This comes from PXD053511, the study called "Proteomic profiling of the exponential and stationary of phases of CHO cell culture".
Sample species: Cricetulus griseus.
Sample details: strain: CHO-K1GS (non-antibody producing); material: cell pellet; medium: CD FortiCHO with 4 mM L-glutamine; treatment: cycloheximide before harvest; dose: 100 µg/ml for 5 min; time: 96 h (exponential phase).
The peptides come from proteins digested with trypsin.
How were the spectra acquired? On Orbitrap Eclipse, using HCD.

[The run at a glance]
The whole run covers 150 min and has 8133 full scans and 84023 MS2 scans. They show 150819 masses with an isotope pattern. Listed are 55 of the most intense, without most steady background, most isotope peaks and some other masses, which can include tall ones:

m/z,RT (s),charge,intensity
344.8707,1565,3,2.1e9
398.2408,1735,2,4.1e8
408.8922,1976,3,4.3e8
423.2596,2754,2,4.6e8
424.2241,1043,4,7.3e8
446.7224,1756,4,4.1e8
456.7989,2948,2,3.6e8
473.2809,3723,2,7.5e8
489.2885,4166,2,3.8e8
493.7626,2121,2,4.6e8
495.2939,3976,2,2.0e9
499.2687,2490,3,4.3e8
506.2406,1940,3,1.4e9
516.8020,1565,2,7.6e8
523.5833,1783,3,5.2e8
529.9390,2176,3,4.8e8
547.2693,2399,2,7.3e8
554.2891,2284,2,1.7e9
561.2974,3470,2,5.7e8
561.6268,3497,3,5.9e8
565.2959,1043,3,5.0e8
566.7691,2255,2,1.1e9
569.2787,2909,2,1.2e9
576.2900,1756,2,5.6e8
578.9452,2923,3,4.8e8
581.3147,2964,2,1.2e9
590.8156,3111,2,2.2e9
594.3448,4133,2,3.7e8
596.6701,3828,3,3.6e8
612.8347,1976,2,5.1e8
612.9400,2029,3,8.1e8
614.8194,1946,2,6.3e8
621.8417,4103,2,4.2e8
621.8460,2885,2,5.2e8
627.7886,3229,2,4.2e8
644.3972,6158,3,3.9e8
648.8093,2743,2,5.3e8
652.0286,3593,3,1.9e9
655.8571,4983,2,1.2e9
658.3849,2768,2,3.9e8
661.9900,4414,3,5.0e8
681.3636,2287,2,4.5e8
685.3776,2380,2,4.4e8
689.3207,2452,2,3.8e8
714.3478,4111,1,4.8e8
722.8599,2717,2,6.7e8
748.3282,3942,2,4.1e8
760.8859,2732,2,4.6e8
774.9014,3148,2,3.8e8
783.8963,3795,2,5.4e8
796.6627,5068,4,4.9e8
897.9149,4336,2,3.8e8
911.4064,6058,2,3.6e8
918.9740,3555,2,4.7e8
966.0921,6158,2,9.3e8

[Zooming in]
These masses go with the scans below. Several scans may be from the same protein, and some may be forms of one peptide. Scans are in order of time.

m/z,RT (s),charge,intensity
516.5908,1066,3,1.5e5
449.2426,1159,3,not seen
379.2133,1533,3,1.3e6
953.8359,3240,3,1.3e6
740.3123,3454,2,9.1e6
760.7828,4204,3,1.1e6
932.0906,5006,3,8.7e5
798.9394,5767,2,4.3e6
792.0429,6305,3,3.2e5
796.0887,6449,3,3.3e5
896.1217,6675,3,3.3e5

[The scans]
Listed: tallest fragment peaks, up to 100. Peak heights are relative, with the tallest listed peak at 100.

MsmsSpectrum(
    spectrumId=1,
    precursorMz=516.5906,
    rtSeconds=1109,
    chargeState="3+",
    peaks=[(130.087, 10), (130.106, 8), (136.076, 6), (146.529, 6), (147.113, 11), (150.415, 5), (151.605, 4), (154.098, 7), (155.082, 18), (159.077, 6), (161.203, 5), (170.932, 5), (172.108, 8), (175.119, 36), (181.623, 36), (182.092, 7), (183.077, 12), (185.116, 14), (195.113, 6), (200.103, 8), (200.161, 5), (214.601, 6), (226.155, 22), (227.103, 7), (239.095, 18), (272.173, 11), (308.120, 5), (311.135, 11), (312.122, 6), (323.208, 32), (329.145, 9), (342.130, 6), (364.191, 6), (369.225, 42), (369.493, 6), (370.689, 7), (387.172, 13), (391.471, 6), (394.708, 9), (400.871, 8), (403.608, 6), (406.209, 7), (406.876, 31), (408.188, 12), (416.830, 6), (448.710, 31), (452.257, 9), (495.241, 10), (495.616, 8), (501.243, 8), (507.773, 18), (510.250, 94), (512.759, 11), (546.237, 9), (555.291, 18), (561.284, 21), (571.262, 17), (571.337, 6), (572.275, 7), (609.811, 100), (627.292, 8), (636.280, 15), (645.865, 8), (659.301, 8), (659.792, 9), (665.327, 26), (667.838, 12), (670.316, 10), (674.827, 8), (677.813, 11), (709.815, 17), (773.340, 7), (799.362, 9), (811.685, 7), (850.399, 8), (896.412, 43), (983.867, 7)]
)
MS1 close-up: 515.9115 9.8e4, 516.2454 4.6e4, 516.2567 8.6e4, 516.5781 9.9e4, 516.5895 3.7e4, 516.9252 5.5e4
ID: not identified
A peptide near this m/z would explain some peaks: QAEPPKPEDGEPPR, charge 3, m/z 516.26; its peaks: y1 at 175.119, b2 at 200.103, y2 at 272.173, b3 at 329.145, y3 at 369.225, y5 at 555.291, y6 at 670.316, y7 at 799.362, y8 at 896.412

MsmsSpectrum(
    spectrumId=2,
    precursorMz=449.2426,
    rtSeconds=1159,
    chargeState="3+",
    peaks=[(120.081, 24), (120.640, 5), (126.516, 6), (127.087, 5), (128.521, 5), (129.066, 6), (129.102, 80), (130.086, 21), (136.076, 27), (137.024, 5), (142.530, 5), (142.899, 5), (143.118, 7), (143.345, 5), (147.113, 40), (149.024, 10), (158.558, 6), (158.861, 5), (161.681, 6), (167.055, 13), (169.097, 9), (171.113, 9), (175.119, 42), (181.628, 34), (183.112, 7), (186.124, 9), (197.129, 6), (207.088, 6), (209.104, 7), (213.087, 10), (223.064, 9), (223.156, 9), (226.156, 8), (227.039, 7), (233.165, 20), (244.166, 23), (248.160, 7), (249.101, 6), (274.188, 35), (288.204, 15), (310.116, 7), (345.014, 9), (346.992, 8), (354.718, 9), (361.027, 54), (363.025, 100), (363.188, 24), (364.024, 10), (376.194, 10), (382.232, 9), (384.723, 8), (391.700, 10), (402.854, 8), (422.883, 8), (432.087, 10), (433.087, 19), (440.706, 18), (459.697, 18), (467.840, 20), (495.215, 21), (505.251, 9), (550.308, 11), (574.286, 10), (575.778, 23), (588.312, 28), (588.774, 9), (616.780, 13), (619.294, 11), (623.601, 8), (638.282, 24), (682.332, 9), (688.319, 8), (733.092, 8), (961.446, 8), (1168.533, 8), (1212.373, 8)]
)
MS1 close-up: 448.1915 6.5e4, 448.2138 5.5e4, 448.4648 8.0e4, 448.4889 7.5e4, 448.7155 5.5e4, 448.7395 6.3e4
ID: unassigned

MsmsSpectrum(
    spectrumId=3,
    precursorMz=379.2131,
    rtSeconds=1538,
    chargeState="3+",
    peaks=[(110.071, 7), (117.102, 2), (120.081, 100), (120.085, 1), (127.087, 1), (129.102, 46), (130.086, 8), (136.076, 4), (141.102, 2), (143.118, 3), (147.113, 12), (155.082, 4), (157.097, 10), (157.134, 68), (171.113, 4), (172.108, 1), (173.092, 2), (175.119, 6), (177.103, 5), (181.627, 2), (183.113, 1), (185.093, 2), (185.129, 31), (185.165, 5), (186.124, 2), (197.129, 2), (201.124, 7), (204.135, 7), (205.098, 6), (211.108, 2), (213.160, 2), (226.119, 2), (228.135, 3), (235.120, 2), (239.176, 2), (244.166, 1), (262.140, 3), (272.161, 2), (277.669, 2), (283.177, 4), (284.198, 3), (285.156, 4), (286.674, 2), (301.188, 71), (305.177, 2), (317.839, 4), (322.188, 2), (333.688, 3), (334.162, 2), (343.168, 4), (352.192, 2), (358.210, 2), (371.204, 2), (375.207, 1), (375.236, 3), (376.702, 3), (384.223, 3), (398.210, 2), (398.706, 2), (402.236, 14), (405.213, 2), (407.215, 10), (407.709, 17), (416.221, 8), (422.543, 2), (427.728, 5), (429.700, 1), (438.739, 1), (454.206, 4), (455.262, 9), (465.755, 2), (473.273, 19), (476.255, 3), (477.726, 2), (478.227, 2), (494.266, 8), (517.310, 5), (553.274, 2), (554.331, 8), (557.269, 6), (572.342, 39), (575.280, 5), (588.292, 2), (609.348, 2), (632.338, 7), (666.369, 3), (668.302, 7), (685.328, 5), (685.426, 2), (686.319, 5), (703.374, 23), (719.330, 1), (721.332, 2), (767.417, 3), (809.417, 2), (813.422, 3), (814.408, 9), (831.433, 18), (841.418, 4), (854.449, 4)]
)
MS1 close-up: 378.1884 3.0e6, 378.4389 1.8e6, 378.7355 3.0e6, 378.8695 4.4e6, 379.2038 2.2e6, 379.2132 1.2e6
ID: ALPSTGPHSLR
Confidence: almost certain, 99%
From: Sorting nexin-30 (Snx30, A0A8C2MR99)
What each peak is: a2 at 157.134, b2 at 185.129, imm H at 110.071, y1 at 175.119, y8++ at 427.728, y8 at 854.449, y9+++ at 317.839, y6 at 666.369, y3 at 375.236, y9++ at 476.255, y6++ at 333.688, y7 at 767.417, y5 at 609.348, y5++ at 305.177, y3-NH3 at 358.210, y7-H2O++ at 375.207
Likely co-fragmented peptide: ALVATPGK, charge 2, m/z 378.74; its peaks: y1 at 147.113, y2 at 204.135, b3 at 284.198, y3 at 301.188, y4 at 402.236, y5 at 473.273, y6 at 572.342, y7 at 685.426

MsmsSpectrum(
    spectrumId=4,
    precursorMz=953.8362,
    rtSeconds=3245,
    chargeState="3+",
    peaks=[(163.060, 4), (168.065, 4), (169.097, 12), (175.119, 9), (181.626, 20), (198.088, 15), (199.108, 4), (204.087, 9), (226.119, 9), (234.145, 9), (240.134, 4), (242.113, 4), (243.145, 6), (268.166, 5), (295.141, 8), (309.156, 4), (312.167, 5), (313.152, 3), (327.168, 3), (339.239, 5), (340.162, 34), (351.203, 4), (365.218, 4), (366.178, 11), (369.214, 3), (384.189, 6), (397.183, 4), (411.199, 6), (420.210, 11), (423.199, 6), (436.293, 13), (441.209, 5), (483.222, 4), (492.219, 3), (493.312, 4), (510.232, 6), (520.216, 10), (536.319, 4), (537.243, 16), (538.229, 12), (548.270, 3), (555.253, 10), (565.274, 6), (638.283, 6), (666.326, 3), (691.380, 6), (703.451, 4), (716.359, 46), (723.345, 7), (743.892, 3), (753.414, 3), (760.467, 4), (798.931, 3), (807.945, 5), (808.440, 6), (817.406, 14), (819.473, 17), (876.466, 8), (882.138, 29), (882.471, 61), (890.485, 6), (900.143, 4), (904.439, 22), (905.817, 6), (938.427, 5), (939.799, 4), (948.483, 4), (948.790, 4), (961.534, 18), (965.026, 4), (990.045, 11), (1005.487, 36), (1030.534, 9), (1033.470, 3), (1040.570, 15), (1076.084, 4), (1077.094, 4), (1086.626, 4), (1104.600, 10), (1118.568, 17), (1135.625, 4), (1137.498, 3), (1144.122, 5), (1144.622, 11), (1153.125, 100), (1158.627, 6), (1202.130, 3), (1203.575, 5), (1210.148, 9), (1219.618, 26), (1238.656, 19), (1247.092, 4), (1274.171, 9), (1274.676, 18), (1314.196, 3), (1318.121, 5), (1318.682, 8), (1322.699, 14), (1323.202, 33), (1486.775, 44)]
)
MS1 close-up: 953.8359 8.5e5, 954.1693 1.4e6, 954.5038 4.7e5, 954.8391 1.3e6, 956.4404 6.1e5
ID: GSAPAGNPGATGPPLKPAVTLTSTPAQGESK
Confidence: almost certain, 99%
From: Chromodomain-helicase-DNA-binding protein 8 (CHD8, A0A061IJY5)
What each peak is: y24++ at 1153.125, y28+++ 13C at 882.471, y7 at 716.359, y15 at 1486.775, y10 at 1005.487, internal PAGN at 340.162, y28++ 13C at 1323.202, y28+++ at 882.138, y12 at 1219.618, y9 at 904.439, y26++ at 1238.656, y27++ 13C at 1274.676, y19++ at 961.534, y11 at 1118.568, b7-H2O at 537.243, b3-H2O at 198.088, y21++ at 1040.570, y28++ at 1322.699, y8 at 817.406, internal PPLK at 436.293, internal AP at 169.097, b7-NH3 at 538.229, y20++ at 990.045, b5-H2O at 366.178, y24-NH3++ at 1144.622, y4 at 420.210, b7 at 555.253, y23++ at 1104.600, y25++ at 1210.148, internal PAG at 226.119, y27++ at 1274.171, y2 at 234.145, b4-H2O at 295.141, y13 at 1318.682, y16++ 13C at 808.440, y29+++ at 905.817, b5 at 384.189, b6-H2O at 423.199, b6 at 441.209, y24-H2O++ at 1144.122, internal PLK at 339.239, y16++ at 807.945, internal PAV at 268.166, b12 at 938.427, internal PAQGE at 483.222, internal APA at 240.134, internal GPPL at 365.218, y22++ at 1076.084, internal TP at 199.108, y5 at 548.270, y15++ at 743.892, y28-NH3++ at 1314.196, b4 at 313.152, y16-H2O++ at 798.931, internal PAVT at 369.214, internal SAPA at 327.168

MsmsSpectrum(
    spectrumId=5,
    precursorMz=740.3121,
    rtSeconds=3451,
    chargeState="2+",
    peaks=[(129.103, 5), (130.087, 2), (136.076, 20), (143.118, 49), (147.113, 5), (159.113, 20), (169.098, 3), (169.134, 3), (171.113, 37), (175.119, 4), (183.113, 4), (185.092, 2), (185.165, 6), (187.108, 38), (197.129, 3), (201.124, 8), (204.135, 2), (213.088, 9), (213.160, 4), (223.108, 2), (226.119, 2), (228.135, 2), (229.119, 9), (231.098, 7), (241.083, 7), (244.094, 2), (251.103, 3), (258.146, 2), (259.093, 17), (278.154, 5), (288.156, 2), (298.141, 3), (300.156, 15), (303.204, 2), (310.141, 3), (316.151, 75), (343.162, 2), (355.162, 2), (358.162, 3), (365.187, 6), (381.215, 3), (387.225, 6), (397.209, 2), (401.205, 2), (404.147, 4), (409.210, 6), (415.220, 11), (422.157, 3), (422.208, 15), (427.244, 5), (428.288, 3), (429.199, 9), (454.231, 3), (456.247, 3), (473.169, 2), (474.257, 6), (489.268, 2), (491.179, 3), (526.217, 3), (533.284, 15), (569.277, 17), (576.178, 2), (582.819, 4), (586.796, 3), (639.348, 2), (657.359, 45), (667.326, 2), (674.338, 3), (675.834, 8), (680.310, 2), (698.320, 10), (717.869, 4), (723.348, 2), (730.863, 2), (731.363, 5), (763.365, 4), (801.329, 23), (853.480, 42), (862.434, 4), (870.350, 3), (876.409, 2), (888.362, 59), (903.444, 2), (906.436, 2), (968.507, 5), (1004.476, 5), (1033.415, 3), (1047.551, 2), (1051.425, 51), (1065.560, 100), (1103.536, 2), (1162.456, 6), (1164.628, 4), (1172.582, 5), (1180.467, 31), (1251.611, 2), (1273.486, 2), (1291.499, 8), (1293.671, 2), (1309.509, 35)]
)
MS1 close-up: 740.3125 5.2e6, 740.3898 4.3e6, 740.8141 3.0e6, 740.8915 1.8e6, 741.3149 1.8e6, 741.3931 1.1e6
ID: unknown
A peptide near this m/z would explain some peaks: SVEVPDPVPAGEVGK, charge 2, m/z 740.39; its peaks: y1 at 147.113, b2 at 187.108, y2 at 204.135, y3 at 303.204, b3 at 316.151, b4 at 415.220, y5 at 489.268, y7 at 657.359, y9 at 853.480, y10 at 968.507, y11 at 1065.560, y12 at 1164.628, y13 at 1293.671

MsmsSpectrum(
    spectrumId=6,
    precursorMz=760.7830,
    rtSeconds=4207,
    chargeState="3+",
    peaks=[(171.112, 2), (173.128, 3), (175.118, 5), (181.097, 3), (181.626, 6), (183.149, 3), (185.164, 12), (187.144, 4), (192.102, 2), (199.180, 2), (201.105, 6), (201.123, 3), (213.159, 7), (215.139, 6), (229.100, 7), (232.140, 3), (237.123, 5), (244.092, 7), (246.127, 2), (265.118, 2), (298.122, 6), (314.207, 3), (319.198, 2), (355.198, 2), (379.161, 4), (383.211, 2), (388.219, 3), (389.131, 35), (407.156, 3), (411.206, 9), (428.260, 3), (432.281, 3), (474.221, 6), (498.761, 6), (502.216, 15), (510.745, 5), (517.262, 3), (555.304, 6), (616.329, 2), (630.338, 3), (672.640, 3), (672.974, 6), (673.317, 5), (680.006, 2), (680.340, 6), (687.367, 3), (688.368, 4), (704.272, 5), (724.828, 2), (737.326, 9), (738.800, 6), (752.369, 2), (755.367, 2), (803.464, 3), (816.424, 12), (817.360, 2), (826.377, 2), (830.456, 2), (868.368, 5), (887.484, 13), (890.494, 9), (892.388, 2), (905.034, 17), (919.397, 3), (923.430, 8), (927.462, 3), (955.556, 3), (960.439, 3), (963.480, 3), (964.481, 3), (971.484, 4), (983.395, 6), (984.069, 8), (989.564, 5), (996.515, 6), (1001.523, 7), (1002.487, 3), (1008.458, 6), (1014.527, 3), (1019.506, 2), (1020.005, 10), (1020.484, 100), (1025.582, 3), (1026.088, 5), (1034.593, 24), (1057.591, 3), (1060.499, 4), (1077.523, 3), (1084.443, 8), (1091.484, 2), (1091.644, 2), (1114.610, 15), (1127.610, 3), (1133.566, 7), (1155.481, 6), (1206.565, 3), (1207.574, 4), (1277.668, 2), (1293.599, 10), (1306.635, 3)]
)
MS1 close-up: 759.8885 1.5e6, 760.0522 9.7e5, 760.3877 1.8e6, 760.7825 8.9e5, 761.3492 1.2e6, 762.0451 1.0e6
ID: VLTGTPLRPGVSIVSGNTVLATK
Confidence: highly likely, 90%
From: Chromodomain-helicase-DNA-binding protein 8 (CHD8, A0A061IJY5)
What each peak is: y21++ at 1034.593, y18++ at 905.034, a2 at 185.164, y9 at 890.494, y20++ at 984.069, b2 at 213.159, y21-H2O++ 13C at 1026.088, y10 at 989.564, y8 at 803.464, y21-H2O++ at 1025.582, y19++ at 955.556, y4 at 432.281, b3 at 314.207, y3 at 319.198
Likely co-fragmented peptide: DAGYGGISLAVEGPSK, charge 2, m/z 760.89; its peaks: b3 at 244.092, y4 at 388.219, b4 at 407.156, y5 at 517.262, y6 at 616.329, y7 at 687.367, y9 at 887.484, y11 at 1057.591, y12 at 1114.610, y13 at 1277.668

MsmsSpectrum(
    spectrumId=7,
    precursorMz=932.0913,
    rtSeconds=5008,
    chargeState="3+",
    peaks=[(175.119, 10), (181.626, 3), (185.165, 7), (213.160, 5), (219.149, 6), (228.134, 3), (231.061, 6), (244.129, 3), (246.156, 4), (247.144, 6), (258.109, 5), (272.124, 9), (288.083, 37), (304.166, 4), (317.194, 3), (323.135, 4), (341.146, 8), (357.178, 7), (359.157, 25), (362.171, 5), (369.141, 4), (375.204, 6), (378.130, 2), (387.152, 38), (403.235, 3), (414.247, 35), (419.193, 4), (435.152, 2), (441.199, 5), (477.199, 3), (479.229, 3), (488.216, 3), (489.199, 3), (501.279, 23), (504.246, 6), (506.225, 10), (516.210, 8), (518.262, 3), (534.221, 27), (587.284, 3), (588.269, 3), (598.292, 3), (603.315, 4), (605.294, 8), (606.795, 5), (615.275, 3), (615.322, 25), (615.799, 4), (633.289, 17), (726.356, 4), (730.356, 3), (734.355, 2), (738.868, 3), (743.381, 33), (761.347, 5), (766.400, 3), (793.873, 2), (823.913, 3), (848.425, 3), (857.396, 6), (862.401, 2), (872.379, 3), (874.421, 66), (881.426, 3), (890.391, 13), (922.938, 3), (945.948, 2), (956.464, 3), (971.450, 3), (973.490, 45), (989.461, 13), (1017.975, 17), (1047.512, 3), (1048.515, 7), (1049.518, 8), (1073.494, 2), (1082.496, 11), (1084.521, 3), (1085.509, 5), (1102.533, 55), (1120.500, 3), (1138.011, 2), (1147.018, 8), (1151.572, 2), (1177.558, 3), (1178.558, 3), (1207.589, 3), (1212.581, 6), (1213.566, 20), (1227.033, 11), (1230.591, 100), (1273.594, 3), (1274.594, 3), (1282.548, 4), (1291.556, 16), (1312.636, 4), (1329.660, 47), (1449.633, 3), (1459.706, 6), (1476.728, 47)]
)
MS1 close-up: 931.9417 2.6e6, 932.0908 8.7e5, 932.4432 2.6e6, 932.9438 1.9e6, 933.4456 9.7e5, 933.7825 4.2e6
ID: IVEC(cam)EEGSEDDESLREMVELAAQR
Confidence: highly likely, 90%
From: Cleavage and polyadenylation specificity factor subunit 3 (Cpsf3, A0A8C2LYA8)
What each peak is: y18++ at 1017.975, y22++ at 1291.556, y17++ at 989.461, y19++ at 1082.496, y21++ at 1227.033, y1 at 175.119, y20++ at 1147.018, a2 at 185.165, b2 at 213.160, y22-H2O++ at 1282.548, y15++ at 881.426, y13++ at 766.400, y14++ at 823.913, y19-H2O++ at 1073.494, y16++ at 945.948, y20-H2O++ at 1138.011
Likely co-fragmented peptide: DDGVFVQEVMQNSPAAR, charge 2, m/z 931.94; its peaks: b2 at 231.061, y2 at 246.156, b3 at 288.083, y3 at 317.194, b4 at 387.152, y4 at 414.247, y5 at 501.279, b5 at 534.221, y6 at 615.322, b6 at 633.289, y7 at 743.381, b7 at 761.347, y8 at 874.421, b8 at 890.391, y9 at 973.490, y10 at 1102.533, b10 at 1120.500, y11 at 1230.591, y12 at 1329.660, b13 at 1449.633, y13 at 1476.728

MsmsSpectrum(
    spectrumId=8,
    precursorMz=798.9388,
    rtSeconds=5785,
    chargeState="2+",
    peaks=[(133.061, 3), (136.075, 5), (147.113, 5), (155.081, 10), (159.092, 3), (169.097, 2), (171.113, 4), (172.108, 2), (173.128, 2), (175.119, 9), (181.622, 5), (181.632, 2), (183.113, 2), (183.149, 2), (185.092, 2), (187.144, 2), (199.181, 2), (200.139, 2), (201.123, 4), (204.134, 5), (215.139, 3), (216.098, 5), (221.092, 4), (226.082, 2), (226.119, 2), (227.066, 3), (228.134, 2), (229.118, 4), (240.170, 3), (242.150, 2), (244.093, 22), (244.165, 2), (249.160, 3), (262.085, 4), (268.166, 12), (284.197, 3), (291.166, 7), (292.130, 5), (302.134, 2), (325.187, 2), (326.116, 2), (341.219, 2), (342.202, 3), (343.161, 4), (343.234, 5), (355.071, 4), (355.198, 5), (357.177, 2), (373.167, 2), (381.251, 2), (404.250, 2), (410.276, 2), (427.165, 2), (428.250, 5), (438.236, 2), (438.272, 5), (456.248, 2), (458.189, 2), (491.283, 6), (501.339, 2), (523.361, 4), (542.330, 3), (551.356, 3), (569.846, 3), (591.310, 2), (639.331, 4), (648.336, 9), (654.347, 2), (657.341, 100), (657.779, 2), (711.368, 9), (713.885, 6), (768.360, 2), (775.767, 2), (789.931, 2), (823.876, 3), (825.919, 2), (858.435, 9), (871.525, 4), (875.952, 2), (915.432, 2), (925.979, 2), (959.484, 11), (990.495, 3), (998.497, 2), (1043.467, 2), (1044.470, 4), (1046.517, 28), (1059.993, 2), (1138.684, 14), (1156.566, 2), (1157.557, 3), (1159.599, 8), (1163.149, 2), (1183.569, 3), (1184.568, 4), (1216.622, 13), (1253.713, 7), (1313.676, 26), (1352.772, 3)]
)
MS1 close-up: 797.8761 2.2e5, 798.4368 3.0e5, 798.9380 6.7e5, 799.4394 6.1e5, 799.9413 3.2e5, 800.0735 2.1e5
ID: LGLPGLSTFGYSLSGK
Confidence: almost certain, 99%
From: Integrin alpha-3 (ITGA3, P17852)
What each peak is: y13++ at 657.341, y10 at 1046.517, y13 at 1313.676, y12 at 1216.622, internal GLP at 268.166, y9 at 959.484, internal PG at 155.081, y8 at 858.435, y7 at 711.368, y13-H2O++ at 648.336, y11 at 1159.599, y3 at 291.166, y5 at 491.283, y14++ at 713.885, imm Y at 136.075, y1 at 147.113, b5 at 438.272, internal PGLS at 355.198, y2 at 204.134, internal LS at 201.123, a6 at 523.361, internal GY at 221.092, b2 at 171.113, b3 at 284.197, b6 at 551.356, y6 at 654.347, a5 at 410.276, internal LS-CO at 173.128, b4 at 381.251, y4 at 404.250, internal GLPG at 325.187, internal LS-H2O at 183.113, precursor-H2O++ at 789.931, internal PGLST at 456.248
Likely co-fragmented peptide: DQVDPAVQELLQLK, charge 2, m/z 798.44; its peaks: b2 at 244.093, b3 at 343.161, b4 at 458.189, y4 at 501.339, y7 at 871.525, y10 at 1138.684, y11 at 1253.713, y12 at 1352.772

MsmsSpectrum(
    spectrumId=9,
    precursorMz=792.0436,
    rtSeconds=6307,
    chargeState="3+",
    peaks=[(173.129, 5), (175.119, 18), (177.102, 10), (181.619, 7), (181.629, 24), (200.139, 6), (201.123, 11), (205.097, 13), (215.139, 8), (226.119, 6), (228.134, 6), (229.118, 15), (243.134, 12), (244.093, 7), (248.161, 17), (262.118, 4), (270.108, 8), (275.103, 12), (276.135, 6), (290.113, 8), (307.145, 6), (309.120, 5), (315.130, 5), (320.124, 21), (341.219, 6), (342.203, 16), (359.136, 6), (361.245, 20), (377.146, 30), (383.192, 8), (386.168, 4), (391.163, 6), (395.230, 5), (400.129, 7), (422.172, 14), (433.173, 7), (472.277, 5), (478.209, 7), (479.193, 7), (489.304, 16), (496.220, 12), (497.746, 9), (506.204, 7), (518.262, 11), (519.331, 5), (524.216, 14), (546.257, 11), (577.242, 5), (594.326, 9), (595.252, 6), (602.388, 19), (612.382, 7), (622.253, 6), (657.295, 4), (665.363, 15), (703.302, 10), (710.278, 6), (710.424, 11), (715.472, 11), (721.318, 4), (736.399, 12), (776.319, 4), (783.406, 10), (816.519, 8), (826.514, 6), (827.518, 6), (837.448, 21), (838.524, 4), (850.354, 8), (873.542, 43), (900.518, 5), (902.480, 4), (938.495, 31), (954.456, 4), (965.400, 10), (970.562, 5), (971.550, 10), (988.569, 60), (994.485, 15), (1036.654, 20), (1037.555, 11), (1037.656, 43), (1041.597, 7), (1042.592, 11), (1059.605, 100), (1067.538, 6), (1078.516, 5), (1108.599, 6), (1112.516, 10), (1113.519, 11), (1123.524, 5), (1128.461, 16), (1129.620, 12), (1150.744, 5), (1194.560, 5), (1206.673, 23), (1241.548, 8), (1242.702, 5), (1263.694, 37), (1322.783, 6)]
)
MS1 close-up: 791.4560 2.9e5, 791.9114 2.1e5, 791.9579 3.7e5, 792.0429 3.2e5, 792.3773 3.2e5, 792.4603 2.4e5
ID: SSSAASMVEEEASAVTTAAAQFTK
Confidence: highly likely, 90%
From: Chromodomain-helicase-DNA-binding protein 8 (CHD8, A0A061IJY5)
What each peak is: y9 at 938.495, y8 at 837.448, y2 at 248.161, y6 at 665.363, y7 at 736.399, y10 at 1037.555, b8-H2O at 703.302, y5 at 594.326, b9 at 850.354, b3-H2O at 244.093, b7 at 622.253, y11 at 1108.599, y3 at 395.230, b4-H2O at 315.130, b8 at 721.318, b5-H2O at 386.168
Likely co-fragmented peptide: DGFGFADGTLLQLTK, charge 2, m/z 791.91; its peaks: b3 at 320.124, y3 at 361.245, b4 at 377.146, y4 at 489.304, b5 at 524.216, b6 at 595.252, y5 at 602.388, b7 at 710.278, y6 at 715.472, y7 at 816.519, y8 at 873.542, y9 at 988.569, y10 at 1059.605, y11 at 1206.673, y12 at 1263.694

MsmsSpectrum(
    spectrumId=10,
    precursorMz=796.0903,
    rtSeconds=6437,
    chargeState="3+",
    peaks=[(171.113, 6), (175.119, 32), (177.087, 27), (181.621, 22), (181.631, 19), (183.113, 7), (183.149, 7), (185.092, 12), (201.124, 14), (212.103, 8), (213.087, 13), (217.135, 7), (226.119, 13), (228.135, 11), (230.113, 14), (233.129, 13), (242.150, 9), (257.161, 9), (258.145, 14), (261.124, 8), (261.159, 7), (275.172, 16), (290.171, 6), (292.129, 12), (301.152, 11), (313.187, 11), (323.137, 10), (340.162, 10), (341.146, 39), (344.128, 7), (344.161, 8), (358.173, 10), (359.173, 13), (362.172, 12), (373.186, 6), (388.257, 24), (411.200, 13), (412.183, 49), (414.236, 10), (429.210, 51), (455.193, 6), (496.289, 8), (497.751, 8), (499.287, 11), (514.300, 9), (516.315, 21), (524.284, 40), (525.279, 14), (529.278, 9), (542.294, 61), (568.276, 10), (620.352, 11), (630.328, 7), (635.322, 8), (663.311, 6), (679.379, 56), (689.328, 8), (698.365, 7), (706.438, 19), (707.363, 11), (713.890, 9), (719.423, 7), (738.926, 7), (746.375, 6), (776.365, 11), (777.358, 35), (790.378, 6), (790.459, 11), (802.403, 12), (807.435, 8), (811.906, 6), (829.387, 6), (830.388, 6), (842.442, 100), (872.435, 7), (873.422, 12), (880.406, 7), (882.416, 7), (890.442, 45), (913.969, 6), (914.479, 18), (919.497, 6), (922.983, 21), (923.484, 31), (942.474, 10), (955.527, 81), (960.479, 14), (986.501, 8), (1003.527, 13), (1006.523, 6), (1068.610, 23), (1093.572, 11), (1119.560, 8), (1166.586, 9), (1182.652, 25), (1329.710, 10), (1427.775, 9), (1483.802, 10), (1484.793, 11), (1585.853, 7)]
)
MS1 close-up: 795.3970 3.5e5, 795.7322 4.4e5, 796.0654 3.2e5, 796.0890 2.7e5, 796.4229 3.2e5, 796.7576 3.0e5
ID: QTQAIPYTGPFNLLYYQLQK
Confidence: almost certain, 99%
From: Cleavage and polyadenylation specificity factor subunit 3 (Cpsf3, A0A8C2LYA8)
What each peak is: y6 at 842.442, y7 at 955.527, b5 at 542.294, y5 at 679.379, b4 at 429.210, b4-NH3 at 412.183, b5-H2O at 524.284, b3-NH3 at 341.146, y15++ 13C at 923.484, y9 at 1182.652, y3 at 388.257, y8 at 1068.610, y4 at 516.315, y15++ at 922.983, y15-NH3++ at 914.479, y2 at 275.172, b2 at 230.113, b9 at 960.479, y2-NH3 at 258.145, b2-NH3 at 213.087, b4-H2O at 411.200, internal PY-CO at 233.129, internal PFN at 359.173, internal PYT at 362.172, internal YQ at 292.129, internal NL at 228.135, y4-NH3 at 499.287, y12 13C at 1484.793, internal QAI at 313.187, internal TQA at 301.152, b3 at 358.173, internal LYYQ at 568.276, b9-H2O at 942.474, y12 at 1483.802, internal TQAI at 414.236, b3-H2O at 340.162, y11++ at 713.890, a5 at 514.300, y2-H2O at 257.161, internal QL at 242.150, internal PYT-H2O at 344.161, b2-H2O at 212.103, internal PY at 261.124, y17-NH3++ at 1006.523, internal YYQ at 455.193, internal PYTGPF at 663.311

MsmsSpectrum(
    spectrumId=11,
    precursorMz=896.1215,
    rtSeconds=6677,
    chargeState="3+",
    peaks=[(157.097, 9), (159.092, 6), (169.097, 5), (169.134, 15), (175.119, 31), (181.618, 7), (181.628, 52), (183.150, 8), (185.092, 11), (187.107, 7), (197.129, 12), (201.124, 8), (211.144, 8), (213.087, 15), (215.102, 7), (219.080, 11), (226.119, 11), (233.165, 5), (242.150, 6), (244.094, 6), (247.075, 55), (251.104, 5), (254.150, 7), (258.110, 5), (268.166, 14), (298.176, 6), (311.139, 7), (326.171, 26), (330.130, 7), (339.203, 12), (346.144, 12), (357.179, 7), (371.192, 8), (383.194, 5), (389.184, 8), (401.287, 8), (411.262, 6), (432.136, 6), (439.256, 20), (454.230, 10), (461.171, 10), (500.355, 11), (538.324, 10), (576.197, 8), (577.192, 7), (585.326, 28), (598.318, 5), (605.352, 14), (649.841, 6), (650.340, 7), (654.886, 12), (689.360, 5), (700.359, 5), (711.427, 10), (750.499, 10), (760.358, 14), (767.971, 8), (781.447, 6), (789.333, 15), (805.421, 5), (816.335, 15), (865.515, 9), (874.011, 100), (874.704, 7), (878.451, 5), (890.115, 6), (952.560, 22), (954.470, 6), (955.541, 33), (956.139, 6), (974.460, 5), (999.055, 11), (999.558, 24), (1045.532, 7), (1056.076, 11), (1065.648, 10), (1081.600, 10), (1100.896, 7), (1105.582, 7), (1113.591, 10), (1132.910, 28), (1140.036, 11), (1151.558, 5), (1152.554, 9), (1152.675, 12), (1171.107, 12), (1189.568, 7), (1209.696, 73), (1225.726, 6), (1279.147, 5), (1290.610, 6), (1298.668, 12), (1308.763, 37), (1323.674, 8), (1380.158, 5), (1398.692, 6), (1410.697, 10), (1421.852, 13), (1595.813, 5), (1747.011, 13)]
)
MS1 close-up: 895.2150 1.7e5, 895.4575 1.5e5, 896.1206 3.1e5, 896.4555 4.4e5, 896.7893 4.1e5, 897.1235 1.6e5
ID: MDVDDNSYPDLLVGSLSDHIVLLR
Confidence: almost certain, 99%
From: Integrin alpha-3 (ITGA3, P17852)
What each peak is: y16++ at 874.011, y11 at 1209.696, b2 at 247.075, y12 at 1308.763, y17++ at 955.541, y1 at 175.119, internal PDL at 326.171, y18++ 13C at 999.558, y8 at 952.560, internal PDLL at 439.256, internal PD at 213.087, y11++ at 605.352, y16 at 1747.011, y13 at 1421.852, y21++ at 1171.107, y10 at 1152.675, y12++ at 654.886, b3 at 346.144, a2 at 219.080, y18++ at 999.055, y19++ at 1056.076, y4 at 500.355, internal PD-CO at 185.092, internal PDLLV at 538.324, y13++ at 711.427, y9 at 1065.648, y20++ at 1113.591, b4 at 461.171, y6 at 750.499, internal VG at 157.097, y14++ at 767.971, b5 at 576.197, y3 at 401.287, internal SL at 201.124, internal DV at 215.102, internal DVD at 330.130, internal DV-CO at 187.107, internal DDNS at 432.136, precursor-H2O+++ at 890.115, internal SY at 251.104

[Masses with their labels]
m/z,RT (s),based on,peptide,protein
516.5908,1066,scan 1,unlabelled,-
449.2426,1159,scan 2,unlabelled,-
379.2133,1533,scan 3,ALPSTGPHSLR,Snx30
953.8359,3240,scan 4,GSAPAGNPGATGPPLKPAVTLTSTPAQGESK,CHD8
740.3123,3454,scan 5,unlabelled,-
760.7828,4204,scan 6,VLTGTPLRPGVSIVSGNTVLATK,CHD8
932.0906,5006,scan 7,IVEC(cam)EEGSEDDESLREMVELAAQR,Cpsf3
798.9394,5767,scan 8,LGLPGLSTFGYSLSGK,ITGA3
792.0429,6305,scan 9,SSSAASMVEEEASAVTTAAAQFTK,CHD8
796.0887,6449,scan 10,QTQAIPYTGPFNLLYYQLQK,Cpsf3
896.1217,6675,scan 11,MDVDDNSYPDLLVGSLSDHIVLLR,ITGA3

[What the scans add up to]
- Scans 4, 6 and 9: 3 peptides of Chromodomain-helicase-DNA-binding protein 8 (CHD8, A0A061IJY5). These scans cover residues 360-382, 410-440 and 2384-2407 of its 2745 residues.
- Scans 7 and 10: 2 peptides of Cleavage and polyadenylation specificity factor subunit 3 (Cpsf3, A0A8C2LYA8). These scans cover residues 513-532 and 652-675 of its 684 residues.
- Scans 8 and 11: 2 peptides of Integrin alpha-3 (ITGA3, P17852). These scans cover residues 422-461 of its 1051 residues.